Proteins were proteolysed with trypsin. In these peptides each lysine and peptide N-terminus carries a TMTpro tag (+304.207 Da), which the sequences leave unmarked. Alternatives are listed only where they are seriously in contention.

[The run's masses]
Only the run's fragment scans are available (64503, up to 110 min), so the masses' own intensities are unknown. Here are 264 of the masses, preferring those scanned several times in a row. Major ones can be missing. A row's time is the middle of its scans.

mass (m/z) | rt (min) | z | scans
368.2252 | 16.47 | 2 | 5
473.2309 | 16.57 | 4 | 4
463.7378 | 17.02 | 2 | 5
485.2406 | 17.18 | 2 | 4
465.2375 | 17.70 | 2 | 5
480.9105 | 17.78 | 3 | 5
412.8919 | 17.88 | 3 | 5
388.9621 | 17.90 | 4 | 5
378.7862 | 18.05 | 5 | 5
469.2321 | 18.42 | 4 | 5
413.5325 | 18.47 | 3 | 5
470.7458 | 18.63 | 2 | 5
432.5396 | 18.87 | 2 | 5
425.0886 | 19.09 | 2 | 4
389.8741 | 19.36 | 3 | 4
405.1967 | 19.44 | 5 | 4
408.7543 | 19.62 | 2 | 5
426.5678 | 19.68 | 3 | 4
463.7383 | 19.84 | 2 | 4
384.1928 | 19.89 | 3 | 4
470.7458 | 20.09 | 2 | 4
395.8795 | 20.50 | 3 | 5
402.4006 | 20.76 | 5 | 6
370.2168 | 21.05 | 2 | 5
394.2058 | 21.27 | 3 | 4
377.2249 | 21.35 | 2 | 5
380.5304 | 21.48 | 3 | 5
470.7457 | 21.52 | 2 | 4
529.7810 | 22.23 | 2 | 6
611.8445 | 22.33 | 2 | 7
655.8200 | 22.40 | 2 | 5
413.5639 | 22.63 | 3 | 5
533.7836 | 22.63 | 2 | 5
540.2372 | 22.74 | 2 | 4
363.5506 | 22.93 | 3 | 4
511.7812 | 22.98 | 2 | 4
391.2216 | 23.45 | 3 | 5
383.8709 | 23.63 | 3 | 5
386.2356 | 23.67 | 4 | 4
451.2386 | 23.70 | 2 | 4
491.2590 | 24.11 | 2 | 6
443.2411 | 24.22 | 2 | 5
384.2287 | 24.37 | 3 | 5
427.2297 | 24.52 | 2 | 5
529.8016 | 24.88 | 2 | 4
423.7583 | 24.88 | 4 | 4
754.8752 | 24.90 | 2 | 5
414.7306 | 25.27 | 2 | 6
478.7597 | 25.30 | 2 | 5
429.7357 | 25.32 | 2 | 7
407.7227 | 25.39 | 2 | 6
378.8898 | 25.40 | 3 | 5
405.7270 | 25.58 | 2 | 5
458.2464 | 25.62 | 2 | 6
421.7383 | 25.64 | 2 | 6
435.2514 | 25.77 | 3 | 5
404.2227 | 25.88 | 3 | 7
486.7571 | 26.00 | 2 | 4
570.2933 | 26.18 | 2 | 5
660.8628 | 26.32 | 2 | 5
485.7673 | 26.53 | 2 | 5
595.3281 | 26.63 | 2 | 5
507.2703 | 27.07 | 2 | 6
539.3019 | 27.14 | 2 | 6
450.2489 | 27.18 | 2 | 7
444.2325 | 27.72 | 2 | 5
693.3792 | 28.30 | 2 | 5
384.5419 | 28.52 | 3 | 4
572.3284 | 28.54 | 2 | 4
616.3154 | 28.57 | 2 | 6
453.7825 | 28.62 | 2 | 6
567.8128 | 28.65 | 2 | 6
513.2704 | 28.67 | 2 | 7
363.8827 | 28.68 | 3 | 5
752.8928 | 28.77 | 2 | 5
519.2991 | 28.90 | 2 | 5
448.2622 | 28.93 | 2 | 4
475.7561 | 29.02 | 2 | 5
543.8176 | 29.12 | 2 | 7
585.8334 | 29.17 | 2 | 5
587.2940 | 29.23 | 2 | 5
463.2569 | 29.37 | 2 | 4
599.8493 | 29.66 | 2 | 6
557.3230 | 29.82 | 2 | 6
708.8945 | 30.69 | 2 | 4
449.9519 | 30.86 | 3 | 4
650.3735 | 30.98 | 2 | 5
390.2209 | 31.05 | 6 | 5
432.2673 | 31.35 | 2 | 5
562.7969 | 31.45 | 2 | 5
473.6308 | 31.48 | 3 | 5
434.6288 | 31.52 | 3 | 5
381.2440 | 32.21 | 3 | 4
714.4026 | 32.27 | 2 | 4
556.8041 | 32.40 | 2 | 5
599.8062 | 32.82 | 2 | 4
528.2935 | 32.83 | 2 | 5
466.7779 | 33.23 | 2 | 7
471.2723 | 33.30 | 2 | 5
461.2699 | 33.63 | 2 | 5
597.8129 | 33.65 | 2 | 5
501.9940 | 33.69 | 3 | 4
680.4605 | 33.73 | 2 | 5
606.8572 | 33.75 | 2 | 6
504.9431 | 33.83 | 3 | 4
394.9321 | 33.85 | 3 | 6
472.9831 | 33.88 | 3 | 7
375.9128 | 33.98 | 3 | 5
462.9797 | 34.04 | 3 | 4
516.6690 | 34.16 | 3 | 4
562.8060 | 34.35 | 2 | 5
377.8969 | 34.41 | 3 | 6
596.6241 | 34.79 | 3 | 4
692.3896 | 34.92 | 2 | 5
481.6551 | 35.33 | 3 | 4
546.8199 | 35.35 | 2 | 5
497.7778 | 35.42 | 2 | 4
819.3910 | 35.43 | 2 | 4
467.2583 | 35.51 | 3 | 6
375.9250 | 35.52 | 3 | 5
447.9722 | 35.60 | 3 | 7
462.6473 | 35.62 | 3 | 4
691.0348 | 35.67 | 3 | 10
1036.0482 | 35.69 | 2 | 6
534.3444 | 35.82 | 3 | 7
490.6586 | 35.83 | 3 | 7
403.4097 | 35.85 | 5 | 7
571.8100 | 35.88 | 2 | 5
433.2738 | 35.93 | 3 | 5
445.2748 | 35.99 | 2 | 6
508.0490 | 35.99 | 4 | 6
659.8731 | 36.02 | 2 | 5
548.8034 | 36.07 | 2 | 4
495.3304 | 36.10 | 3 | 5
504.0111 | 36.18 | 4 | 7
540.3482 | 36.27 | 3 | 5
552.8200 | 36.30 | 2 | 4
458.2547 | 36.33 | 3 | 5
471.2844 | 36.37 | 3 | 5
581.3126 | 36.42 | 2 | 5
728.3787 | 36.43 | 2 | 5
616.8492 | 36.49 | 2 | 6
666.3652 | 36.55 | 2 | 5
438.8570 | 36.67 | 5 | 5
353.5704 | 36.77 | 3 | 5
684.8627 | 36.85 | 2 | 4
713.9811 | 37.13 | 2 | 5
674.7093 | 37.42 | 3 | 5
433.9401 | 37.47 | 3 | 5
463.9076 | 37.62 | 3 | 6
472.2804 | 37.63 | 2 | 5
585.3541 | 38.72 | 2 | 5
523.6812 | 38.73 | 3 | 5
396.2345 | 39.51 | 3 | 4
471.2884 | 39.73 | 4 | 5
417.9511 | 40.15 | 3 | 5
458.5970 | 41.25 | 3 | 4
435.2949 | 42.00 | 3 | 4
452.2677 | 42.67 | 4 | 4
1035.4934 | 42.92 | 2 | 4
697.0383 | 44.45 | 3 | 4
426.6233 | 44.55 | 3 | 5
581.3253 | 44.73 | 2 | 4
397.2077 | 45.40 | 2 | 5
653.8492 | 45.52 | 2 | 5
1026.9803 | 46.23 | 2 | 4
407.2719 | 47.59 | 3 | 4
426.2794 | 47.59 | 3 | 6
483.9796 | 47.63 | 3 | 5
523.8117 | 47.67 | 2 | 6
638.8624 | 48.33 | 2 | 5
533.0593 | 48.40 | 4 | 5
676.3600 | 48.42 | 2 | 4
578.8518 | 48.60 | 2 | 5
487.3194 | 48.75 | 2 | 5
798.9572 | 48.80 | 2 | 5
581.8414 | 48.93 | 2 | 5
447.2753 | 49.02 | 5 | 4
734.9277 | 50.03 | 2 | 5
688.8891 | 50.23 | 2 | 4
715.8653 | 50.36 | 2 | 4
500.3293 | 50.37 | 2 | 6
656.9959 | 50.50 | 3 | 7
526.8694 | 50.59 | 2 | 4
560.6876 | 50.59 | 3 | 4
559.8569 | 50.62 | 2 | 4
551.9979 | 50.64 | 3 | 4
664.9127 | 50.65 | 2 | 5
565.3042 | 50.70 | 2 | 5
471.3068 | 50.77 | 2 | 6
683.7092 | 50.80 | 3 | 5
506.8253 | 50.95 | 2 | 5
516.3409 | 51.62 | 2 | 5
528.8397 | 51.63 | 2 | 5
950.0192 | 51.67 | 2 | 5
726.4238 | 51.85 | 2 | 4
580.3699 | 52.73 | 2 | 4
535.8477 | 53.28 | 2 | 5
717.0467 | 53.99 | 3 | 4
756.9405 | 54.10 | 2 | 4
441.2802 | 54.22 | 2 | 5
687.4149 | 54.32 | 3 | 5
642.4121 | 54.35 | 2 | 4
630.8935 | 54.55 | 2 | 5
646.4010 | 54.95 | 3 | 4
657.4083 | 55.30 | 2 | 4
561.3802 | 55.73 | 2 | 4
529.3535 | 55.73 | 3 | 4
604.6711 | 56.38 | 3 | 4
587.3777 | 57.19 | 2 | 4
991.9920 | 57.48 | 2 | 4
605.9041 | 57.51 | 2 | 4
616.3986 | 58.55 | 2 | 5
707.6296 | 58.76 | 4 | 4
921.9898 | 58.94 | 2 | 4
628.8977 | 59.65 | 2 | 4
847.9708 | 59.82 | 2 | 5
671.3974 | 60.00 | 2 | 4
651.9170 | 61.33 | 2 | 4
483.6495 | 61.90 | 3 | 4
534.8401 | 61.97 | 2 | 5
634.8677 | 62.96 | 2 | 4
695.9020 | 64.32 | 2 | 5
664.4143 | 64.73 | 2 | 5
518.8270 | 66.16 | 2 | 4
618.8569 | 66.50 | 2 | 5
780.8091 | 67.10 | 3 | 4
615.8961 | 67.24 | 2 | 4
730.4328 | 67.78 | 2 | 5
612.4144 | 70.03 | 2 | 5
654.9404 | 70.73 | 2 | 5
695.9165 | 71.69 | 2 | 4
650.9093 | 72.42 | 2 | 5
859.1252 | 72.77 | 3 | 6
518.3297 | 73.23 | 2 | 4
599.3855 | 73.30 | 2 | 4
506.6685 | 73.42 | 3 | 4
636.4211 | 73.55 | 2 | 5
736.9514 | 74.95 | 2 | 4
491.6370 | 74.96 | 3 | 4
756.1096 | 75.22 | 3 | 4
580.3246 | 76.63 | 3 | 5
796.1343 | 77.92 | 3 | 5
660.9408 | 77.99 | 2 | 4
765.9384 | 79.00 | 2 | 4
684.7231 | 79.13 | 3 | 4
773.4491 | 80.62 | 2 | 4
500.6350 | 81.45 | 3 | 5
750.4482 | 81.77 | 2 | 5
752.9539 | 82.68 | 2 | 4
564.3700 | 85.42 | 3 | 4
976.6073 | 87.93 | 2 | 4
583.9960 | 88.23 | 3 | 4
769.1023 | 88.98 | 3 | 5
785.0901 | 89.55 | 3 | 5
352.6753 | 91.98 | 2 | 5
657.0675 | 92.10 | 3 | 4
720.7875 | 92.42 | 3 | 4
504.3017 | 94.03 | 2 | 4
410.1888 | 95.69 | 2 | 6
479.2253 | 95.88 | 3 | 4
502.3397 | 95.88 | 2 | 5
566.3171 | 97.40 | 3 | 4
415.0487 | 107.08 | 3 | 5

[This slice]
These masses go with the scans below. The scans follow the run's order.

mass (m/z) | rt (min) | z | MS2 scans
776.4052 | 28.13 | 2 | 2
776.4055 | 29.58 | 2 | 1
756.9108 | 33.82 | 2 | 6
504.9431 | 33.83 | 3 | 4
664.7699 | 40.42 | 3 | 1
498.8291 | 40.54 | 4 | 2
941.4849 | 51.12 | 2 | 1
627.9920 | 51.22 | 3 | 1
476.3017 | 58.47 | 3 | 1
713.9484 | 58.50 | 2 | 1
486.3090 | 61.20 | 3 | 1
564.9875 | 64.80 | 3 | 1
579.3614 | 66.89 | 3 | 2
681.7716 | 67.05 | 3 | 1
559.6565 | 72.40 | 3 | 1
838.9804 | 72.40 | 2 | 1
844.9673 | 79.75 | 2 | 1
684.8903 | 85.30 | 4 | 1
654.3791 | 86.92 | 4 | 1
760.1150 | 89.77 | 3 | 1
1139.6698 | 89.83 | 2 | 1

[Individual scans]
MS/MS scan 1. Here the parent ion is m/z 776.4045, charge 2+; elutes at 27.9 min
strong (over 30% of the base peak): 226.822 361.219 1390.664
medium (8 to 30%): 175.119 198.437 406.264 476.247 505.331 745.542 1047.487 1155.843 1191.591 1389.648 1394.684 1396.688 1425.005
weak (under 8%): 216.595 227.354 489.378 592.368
Interpreted peaks:
y1: 175.119
y3: 361.219
y4: 476.247
y10: 1047.487
b1: 406.264
b2: 505.331
b3: 592.368
b9: 1191.591
Best match: TVSGQNANN(deam)SVR [high]

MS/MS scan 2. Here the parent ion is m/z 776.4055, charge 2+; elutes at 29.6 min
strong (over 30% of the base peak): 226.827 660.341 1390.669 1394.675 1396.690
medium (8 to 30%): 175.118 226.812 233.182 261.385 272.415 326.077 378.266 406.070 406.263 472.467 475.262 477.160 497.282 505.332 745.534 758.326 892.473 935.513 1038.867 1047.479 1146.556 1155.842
The same precursor as scan 1, but 2 min later. A modification may sit on another residue here, which would move the fragments between the two sites. Recurring here: that scan's b1, b2, y1 and y10.
Interpreted peaks:
y1: 175.118
y4: 475.262
y6: 660.341
y10: 1047.479
y11: 1146.556
b1: 406.263
b2: 505.332
b6: 892.473
a1: 378.266
Best match: TVSGQN(deam)ANNSVR [medium]

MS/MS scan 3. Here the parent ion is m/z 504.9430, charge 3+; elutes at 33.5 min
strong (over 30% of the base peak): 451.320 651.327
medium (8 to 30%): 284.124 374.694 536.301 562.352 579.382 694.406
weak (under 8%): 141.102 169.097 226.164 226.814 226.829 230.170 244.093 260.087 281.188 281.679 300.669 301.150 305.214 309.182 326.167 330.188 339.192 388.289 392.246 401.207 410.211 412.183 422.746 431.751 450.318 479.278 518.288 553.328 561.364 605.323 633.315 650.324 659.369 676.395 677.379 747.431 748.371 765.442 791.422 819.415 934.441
Interpreted peaks:
y1: 451.320
y1^2+: 226.164
y2: 579.382
y3: 694.406
y4: 765.442
y5^2+: 431.751
b1: 392.246
b2: 479.278
b3: 536.301
b4: 651.327
b6: 819.415
b7: 934.441
y2-H2O: 561.364
y2-NH3: 562.352
y2-NH3^2+: 281.679
y3-H2O: 676.395
y3-NH3: 677.379
y3-NH3^2+: 339.192
y4-H2O: 747.431
y5-H2O^2+: 422.746
b3-H2O: 518.288
b4-H2O: 633.315
a6: 791.422
int(PA-CO): 141.102
int(PA): 169.097
int(DQ): 244.093
int(SGD): 260.087
int(DPA): 284.124
int(PADQ): 412.183
whole tag: 305.214
Best match: SSGDPADQK [high]

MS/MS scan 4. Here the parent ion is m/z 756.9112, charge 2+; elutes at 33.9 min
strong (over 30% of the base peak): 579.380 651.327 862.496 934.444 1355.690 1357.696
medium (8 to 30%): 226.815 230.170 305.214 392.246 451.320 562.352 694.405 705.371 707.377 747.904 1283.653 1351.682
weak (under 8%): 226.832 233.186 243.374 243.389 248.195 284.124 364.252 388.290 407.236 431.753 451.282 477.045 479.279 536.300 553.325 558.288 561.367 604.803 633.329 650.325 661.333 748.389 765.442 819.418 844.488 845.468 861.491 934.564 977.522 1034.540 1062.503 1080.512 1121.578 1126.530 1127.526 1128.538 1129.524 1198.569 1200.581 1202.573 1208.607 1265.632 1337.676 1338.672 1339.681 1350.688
The same neutral mass as scan 3, at another charge and at about the same time. The peaks in common include that scan's b4, b6, b7, y1, y2, y3, y4 and y5^2+.
Interpreted peaks:
y1: 451.320
y2: 579.380
y3: 694.405
y4: 765.442
y5: 862.496
y5^2+: 431.753
y6: 977.522
y7: 1034.540
y8: 1121.578
b1: 392.246
b2: 479.279
b3: 536.300
b4: 651.327
b6: 819.418
b7: 934.444
b8: 1062.503
y2-H2O: 561.367
y2-NH3: 562.352
y5-H2O: 844.488
y5-NH3: 845.468
a1: 364.252
a2: 451.282
parent-H2O^2+: 747.904
int(DPA): 284.124
whole tag: 305.214
Best match: SSGDPADQK [high]

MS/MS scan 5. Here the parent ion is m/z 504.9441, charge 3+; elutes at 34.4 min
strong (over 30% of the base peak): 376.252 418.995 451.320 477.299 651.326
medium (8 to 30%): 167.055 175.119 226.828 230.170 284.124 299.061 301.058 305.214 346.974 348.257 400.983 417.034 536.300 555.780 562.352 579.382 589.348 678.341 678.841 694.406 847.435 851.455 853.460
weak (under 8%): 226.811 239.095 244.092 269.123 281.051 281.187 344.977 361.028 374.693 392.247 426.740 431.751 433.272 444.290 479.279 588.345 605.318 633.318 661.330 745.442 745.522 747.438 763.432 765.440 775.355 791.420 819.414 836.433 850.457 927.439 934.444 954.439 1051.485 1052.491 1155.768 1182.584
Same neutral mass as scan 4, in a different charge state. Recurring here: scan 4's b4, b6, b7, y1, y2, y3, y4 and y5^2+.
Interpreted peaks:
y1: 451.320
y2: 579.382
y3: 694.406
y4: 765.440
y5^2+: 431.751
b1: 392.247
b2: 479.279
b3: 536.300
b4: 651.326
b6: 819.414
b7: 934.444
y2-NH3: 562.352
y4-H2O: 747.438
b4-H2O: 633.318
a6: 791.420
int(DPA): 284.124
whole tag: 305.214
Best match: SSGDPADQK [high]

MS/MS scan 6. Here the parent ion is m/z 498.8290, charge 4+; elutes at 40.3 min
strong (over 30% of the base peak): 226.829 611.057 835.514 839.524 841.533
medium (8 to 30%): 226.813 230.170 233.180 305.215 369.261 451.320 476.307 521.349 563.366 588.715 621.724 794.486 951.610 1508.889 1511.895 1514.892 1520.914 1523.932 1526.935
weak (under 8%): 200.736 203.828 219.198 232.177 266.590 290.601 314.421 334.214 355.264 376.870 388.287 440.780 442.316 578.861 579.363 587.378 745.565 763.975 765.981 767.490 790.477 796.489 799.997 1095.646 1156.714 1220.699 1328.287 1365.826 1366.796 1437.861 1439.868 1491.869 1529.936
Interpreted peaks:
y1: 451.320
y2^2+: 442.316
y4^2+: 521.349
y5: 1156.714
y5^2+: 578.861
b1^2+: 369.261
b3: 951.610
b3^2+: 476.307
whole tag: 305.215
y5^2+ isotope: 579.363
Best match: KVDSAKK [fairly high]

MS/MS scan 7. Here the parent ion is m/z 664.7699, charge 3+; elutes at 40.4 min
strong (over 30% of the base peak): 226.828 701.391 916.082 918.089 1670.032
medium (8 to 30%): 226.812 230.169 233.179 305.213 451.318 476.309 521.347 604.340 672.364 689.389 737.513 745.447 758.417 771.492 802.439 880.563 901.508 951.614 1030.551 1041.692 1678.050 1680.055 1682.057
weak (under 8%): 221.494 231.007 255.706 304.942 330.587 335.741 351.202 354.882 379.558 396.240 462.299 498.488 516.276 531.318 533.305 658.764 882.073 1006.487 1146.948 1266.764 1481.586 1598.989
Same neutral mass as scan 6, in a different charge state and at about the same time. Shared peaks include that scan's b3, b3^2+, y1 and y4^2+.
Interpreted peaks:
y1: 451.318
y4: 1041.692
y4^2+: 521.347
b1: 737.513
b3: 951.614
b3^2+: 476.309
b6^2+: 771.492
parent-H2O^3+: 658.764
whole tag: 305.213
Best match: KVDSAKK [medium]

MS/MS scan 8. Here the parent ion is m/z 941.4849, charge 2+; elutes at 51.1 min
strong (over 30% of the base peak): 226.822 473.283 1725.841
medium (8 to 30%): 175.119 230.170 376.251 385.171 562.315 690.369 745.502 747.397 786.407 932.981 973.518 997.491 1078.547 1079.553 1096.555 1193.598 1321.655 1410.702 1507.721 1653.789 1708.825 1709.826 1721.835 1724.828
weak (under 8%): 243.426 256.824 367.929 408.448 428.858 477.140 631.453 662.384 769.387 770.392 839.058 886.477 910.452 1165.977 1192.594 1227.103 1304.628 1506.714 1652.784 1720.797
Interpreted peaks:
y1: 175.119
y4: 473.283
y7: 786.407
y11: 1192.594
y14: 1506.714
b1: 376.251
b3: 562.315
b4: 690.369
b5: 747.397
b6: 910.452
b7: 997.491
b8: 1096.555
b9: 1193.598
y7-NH3: 769.387
b8-H2O: 1078.547
parent-NH3^2+: 932.981
int(PTDA): 385.171
y14 isotope: 1507.721
Best match: AGEQGYSVPTDAINR [high]

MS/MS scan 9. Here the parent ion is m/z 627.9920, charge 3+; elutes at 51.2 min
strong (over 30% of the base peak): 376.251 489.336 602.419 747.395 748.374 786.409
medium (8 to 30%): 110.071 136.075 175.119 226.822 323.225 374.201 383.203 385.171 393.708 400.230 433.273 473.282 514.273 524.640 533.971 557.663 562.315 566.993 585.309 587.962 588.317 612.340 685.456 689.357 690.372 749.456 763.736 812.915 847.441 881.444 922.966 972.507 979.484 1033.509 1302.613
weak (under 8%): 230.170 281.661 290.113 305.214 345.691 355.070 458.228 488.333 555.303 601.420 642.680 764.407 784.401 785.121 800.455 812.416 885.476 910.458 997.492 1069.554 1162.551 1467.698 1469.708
Same neutral mass as scan 8, at another charge and at about the same time. Shared peaks include scan 8's b3, b4, b5, b6, b7, y1, y4 and y7.
Interpreted peaks:
y1: 175.119
y4: 473.282
y6: 689.357
y7: 786.409
y7^2+: 393.708
y8: 885.476
y9: 972.507
b1: 376.251
b2: 433.273
b3: 562.315
b4: 690.372
b5: 747.395
b6: 910.458
b7: 997.492
b7-H2O: 979.484
int(PTDA): 385.171
immonium Y: 136.075
whole tag: 305.214
Best match: AGEQGYSVPTDAINR [high]

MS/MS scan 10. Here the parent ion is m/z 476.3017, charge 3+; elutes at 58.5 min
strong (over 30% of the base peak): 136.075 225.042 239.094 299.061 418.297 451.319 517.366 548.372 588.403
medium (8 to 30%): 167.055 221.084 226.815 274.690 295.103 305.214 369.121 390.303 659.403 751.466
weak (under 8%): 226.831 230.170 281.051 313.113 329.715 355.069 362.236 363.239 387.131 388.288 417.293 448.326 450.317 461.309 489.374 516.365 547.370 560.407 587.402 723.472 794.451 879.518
Interpreted peaks:
y1: 451.319
y2: 548.372
y2^2+: 274.690
b1: 418.297
b2: 517.366
b3: 588.403
b4: 751.466
b5: 879.518
y3-NH3: 659.403
a1: 390.303
a2: 489.374
a3: 560.407
a4: 723.472
immonium Y: 136.075
whole tag: 305.214
Best match: IVAYQPK [high]

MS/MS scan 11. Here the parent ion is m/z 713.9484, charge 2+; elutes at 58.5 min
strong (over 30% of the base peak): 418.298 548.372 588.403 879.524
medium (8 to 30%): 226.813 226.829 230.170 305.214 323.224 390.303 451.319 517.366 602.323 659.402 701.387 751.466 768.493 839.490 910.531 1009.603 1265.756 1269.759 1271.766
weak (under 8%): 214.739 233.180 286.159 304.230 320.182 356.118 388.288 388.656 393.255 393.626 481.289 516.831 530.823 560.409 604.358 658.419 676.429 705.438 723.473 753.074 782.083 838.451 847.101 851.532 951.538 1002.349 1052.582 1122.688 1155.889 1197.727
Same neutral mass as scan 10, at another charge and at about the same time. Recurring here: scan 10's b1, b2, b3, b4, b5, y1 and y2.
Interpreted peaks:
y1: 451.319
y2: 548.372
y3: 676.429
y4: 839.490
y5: 910.531
y6: 1009.603
b1: 418.298
b2: 517.366
b3: 588.403
b4: 751.466
b5: 879.524
y3-H2O: 658.419
y3-NH3: 659.402
a1: 390.303
a3: 560.409
a4: 723.473
a5: 851.532
parent-NH3^2+: 705.438
whole tag: 305.214
Best match: IVAYQPK [high]

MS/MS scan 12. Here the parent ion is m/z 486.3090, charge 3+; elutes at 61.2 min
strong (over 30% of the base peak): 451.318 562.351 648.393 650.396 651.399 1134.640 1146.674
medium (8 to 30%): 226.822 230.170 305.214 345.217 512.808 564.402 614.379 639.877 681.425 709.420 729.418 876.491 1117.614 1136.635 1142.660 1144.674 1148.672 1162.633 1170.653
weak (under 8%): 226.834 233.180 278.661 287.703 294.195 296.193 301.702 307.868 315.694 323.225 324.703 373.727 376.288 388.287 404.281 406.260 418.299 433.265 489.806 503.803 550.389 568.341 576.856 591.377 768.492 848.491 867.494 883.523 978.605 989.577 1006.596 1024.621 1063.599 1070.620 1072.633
Interpreted peaks:
y1: 451.318
y2: 564.402
y4: 768.492
y5: 883.523
b1: 418.299
b2^2+: 287.703
b3^2+: 345.217
b4^2+: 373.727
b6: 1006.596
b6^2+: 503.803
b4-NH3: 729.418
b5-NH3: 876.491
b6-NH3: 989.577
a6: 978.605
whole tag: 305.214
Best match: LRDGFLK [fairly high]

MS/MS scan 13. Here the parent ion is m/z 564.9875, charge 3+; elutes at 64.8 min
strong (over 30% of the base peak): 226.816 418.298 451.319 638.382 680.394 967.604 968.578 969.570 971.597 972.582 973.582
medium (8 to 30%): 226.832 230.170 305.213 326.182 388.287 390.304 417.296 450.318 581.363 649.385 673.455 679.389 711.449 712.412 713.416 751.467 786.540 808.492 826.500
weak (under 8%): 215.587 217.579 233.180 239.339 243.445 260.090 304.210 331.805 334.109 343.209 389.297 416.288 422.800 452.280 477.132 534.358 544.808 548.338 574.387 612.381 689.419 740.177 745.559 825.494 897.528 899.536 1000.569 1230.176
Interpreted peaks:
y1: 451.319
b1: 418.298
b2: 581.363
b3: 638.382
b4: 751.467
b5: 808.492
y2-CH4SO: 534.358
y3-CH4SO: 649.385
a1: 390.304
whole tag: 305.213
Best match: LYGLGTADM(ox)K [high]

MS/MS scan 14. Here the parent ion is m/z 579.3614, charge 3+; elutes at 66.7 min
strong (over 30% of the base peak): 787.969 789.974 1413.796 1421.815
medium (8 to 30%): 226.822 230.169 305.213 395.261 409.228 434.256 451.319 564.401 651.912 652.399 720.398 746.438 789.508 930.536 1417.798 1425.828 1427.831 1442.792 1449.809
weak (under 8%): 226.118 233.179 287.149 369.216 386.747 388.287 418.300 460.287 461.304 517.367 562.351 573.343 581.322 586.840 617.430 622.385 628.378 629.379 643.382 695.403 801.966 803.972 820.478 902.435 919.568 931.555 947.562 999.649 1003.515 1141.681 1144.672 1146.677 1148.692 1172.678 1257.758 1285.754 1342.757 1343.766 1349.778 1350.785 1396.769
Interpreted peaks:
y1: 451.319
y2: 564.401
y4: 789.508
y4^2+: 395.261
y6: 999.649
y8^2+: 651.912
b1: 434.256
b2: 581.322
b3^2+: 369.216
b5: 947.562
b7: 1172.678
b7^2+: 586.840
b8: 1285.754
b8^2+: 643.382
y4-NH3^2+: 386.747
b3-NH3: 720.398
b4-NH3^2+: 409.228
b5-NH3: 930.536
a5: 919.568
a7: 1144.672
a8: 1257.758
whole tag: 305.213
Best match: EFRPLPQLK [high]

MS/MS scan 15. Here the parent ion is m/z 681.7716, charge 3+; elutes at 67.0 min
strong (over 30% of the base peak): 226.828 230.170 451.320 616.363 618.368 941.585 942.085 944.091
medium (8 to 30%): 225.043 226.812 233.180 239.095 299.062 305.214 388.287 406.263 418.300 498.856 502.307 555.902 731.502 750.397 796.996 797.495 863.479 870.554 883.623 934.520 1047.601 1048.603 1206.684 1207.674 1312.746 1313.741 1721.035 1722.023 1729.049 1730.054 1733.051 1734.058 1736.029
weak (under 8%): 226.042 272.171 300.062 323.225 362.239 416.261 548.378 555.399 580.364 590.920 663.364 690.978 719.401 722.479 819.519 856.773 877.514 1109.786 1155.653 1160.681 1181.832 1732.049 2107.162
Interpreted peaks:
y1: 451.320
y2: 883.623
y3^2+: 498.856
y4: 1109.786
y4^2+: 555.399
y5^2+: 590.920
y7^2+: 690.978
y9^2+: 819.519
b1: 406.263
b3: 663.364
b4: 750.397
b5: 863.479
b6: 934.520
b7: 1047.601
b8: 1160.681
b9^2+: 796.996
whole tag: 305.214
y4^2+ isotope: 555.902
b9^2+ isotope: 797.495
b7 isotope: 1048.603
Best match: TQESLALLKK [high]

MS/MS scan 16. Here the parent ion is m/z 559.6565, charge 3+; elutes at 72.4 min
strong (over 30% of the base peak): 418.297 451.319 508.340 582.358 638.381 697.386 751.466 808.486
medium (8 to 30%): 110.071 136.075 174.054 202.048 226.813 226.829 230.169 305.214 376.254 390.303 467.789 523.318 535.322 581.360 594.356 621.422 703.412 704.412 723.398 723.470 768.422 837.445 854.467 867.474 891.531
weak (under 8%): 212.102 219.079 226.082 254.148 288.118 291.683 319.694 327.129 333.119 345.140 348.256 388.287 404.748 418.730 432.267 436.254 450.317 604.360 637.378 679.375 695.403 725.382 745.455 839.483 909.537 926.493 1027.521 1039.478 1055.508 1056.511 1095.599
Against scan 13, this peptide measures about 15.99 Da lighter. The peaks in common include that scan's b1, b2, b3, b4, b5 and y1.
Interpreted peaks:
y1: 451.319
y2: 582.358
y2^2+: 291.683
y3: 697.386
y4: 768.422
y6: 926.493
b1: 418.297
b2: 581.360
b3: 638.381
b4: 751.466
b5: 808.486
b6: 909.537
b8: 1095.599
y3-H2O: 679.375
b6-H2O: 891.531
a1: 390.303
a4: 723.470
int(TAD): 288.118
int(GTAD): 345.140
immonium Y: 136.075
whole tag: 305.214
Best match: LYGLGTADMK [high]

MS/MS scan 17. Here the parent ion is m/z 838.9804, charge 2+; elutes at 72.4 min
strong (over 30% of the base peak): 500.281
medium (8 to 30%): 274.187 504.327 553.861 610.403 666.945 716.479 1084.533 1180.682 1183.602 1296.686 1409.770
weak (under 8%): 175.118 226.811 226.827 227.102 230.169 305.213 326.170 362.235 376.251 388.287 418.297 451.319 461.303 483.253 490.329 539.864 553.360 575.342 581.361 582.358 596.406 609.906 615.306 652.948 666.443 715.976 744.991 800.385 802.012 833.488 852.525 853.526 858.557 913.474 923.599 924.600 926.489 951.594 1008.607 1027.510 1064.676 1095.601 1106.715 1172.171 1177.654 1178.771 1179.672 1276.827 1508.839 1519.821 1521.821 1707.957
The same neutral mass as scan 16, in a different charge state and at about the same time. The peaks in common include that scan's b1, b2, b8, y1, y2 and y6.
Interpreted peaks:
y1: 451.319
y2: 582.358
y6: 926.489
b1: 418.297
b2: 581.361
b8: 1095.601
a2: 553.360
whole tag: 305.213
Best match: LYGLGTADMK [fairly high]
Probably co-isolated: GVNKVILVGNLGQDPEVR, 3+, precursor 839.17. Ions: y1 175.118, y2 274.187, b2 461.303, y4 500.281, b3 575.342, y5 615.306, y7 800.385, y8 913.474, y9 1027.510, y10 1084.533, b5 1106.715, y11 1183.602, y12 1296.686, y13 1409.770, y14 1508.839

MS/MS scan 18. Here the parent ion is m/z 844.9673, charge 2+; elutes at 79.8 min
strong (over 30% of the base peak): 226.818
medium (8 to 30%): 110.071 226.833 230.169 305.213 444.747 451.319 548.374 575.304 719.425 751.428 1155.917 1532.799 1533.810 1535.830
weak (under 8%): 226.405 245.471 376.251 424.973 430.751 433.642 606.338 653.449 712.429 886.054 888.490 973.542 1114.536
Interpreted peaks: none
Best match: unidentified

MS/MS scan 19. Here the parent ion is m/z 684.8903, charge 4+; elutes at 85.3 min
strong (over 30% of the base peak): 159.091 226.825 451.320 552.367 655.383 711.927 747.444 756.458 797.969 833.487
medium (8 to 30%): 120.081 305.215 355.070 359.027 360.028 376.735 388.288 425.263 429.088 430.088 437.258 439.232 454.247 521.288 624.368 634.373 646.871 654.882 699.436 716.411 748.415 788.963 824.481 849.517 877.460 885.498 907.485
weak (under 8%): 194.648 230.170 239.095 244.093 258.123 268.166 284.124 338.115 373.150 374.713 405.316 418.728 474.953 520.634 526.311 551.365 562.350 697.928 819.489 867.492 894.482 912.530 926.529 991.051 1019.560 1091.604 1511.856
Interpreted peaks:
y1: 451.320
y2: 552.367
y3: 699.436
y4: 756.458
y5: 885.498
b2: 521.288
b3: 634.373
b4: 748.415
b5: 877.460
b6^2+: 655.383
b7^2+: 711.927
b8^2+: 747.444
b9^2+: 797.969
b10^2+: 833.487
b11^2+: 926.529
b12^2+: 991.051
b13^2+: 1019.560
y5-H2O: 867.492
b6-NH3^2+: 646.871
b9-H2O^2+: 788.963
b10-H2O^2+: 824.481
int(NE): 244.093
int(AW): 258.123
int(WEG): 373.150
int(EK): 562.350
immonium F: 120.081
immonium W: 159.091
whole tag: 305.215
Best match: SELNEKLATAWEGFTK [high]

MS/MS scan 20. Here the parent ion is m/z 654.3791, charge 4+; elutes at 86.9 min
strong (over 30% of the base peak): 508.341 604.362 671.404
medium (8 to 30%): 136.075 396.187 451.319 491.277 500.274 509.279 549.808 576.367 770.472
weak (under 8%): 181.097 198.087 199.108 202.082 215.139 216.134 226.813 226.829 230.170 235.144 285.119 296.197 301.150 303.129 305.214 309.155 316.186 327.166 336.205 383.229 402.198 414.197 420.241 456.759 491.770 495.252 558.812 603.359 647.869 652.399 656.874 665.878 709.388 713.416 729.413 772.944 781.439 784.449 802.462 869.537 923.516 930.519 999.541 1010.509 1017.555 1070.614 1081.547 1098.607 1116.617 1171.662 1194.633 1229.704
Interpreted peaks:
y1: 451.319
y2: 508.341
y3: 671.404
y3^2+: 336.205
y4: 770.472
y5: 869.537
y7: 1070.614
y8: 1171.662
b1: 420.241
b2: 491.277
b3: 604.362
b5: 802.462
b6: 930.519
b7: 1017.555
b8: 1116.617
b9: 1229.704
b5-H2O: 784.449
b7-H2O: 999.541
b8-H2O: 1098.607
a3: 576.367
int(PT-H2O): 181.097
int(PT): 199.108
int(SN): 202.082
int(LT): 215.139
int(TSN-H2O): 285.119
int(SNV): 301.150
int(TSN): 303.129
int(PTQ-H2O): 309.155
int(TIT): 316.186
int(PTQ): 327.166
int(AIPT): 383.229
int(TSNV): 402.198
int(PTQS): 414.197
immonium Y: 136.075
whole tag: 305.214
Best match: DAIPTQSVLTITSNVVYGK [high]

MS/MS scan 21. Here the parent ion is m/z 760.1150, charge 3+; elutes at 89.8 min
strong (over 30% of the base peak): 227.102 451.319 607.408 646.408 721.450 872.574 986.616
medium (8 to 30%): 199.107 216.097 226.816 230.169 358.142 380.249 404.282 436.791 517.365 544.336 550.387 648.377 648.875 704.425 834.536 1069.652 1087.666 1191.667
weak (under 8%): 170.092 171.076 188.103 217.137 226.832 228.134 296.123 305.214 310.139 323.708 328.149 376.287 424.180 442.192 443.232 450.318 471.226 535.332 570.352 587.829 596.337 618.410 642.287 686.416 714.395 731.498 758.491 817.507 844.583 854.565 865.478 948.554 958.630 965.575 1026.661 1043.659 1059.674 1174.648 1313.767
Interpreted peaks:
y1: 451.319
y2: 550.387
y3: 607.408
y4: 721.450
y5: 834.536
y6: 965.575
y8: 1191.667
y8^2+: 596.337
b1: 404.282
b2: 517.365
b3: 646.408
b5: 872.574
b6: 986.616
b7: 1087.666
b9: 1313.767
y4-NH3: 704.425
y5-NH3: 817.507
y6-NH3: 948.554
y8-NH3: 1174.648
y8-NH3^2+: 587.829
b5-H2O: 854.565
b7-H2O: 1069.652
a1: 376.287
a3: 618.410
a5: 844.583
a7: 1059.674
int(NT-CO): 188.103
int(TP): 199.107
int(NT): 216.097
int(PE): 227.102
int(IN): 228.134
int(TPE-H2O): 310.139
int(TPE): 328.149
int(PEM): 358.142
int(NTPE): 442.192
int(PEML): 471.226
int(PEMLNG): 642.287
whole tag: 305.214
Best match: VLELINTPEMLNGVK [high]

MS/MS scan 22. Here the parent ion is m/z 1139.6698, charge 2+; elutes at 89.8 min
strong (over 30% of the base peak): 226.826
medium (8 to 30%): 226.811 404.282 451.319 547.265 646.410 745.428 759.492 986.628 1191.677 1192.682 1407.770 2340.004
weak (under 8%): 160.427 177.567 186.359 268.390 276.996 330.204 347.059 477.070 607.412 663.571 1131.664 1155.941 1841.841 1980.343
Same neutral mass as scan 21, at another charge and at about the same time. Recurring here: that scan's b1, b3, b6, y1, y3 and y8.
Interpreted peaks:
y1: 451.319
y3: 607.412
y8: 1191.677
b1: 404.282
b3: 646.410
b4: 759.492
b6: 986.628
y8 isotope: 1192.682
Best match: VLELINTPEMLNGVK [high]

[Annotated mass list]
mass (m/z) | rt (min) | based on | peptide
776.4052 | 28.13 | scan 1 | TVSGQNANN(deam)SVR
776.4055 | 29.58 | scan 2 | TVSGQN(deam)ANNSVR (uncertain)
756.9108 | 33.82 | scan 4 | SSGDPADQK
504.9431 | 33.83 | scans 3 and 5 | SSGDPADQK
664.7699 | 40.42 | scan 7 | KVDSAKK (uncertain)
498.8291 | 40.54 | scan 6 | KVDSAKK
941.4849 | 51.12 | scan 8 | AGEQGYSVPTDAINR
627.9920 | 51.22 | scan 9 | AGEQGYSVPTDAINR
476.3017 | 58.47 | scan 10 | IVAYQPK
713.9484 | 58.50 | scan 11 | IVAYQPK
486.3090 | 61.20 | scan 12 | LRDGFLK
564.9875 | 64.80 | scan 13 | LYGLGTADM(ox)K
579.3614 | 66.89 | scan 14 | EFRPLPQLK
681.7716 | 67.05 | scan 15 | TQESLALLKK
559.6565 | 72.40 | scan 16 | LYGLGTADMK
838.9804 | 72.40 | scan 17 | LYGLGTADMK
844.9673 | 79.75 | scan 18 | not assigned
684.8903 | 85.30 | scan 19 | SELNEKLATAWEGFTK
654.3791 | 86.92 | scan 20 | DAIPTQSVLTITSNVVYGK
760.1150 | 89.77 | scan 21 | VLELINTPEMLNGVK
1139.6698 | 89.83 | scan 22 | VLELINTPEMLNGVK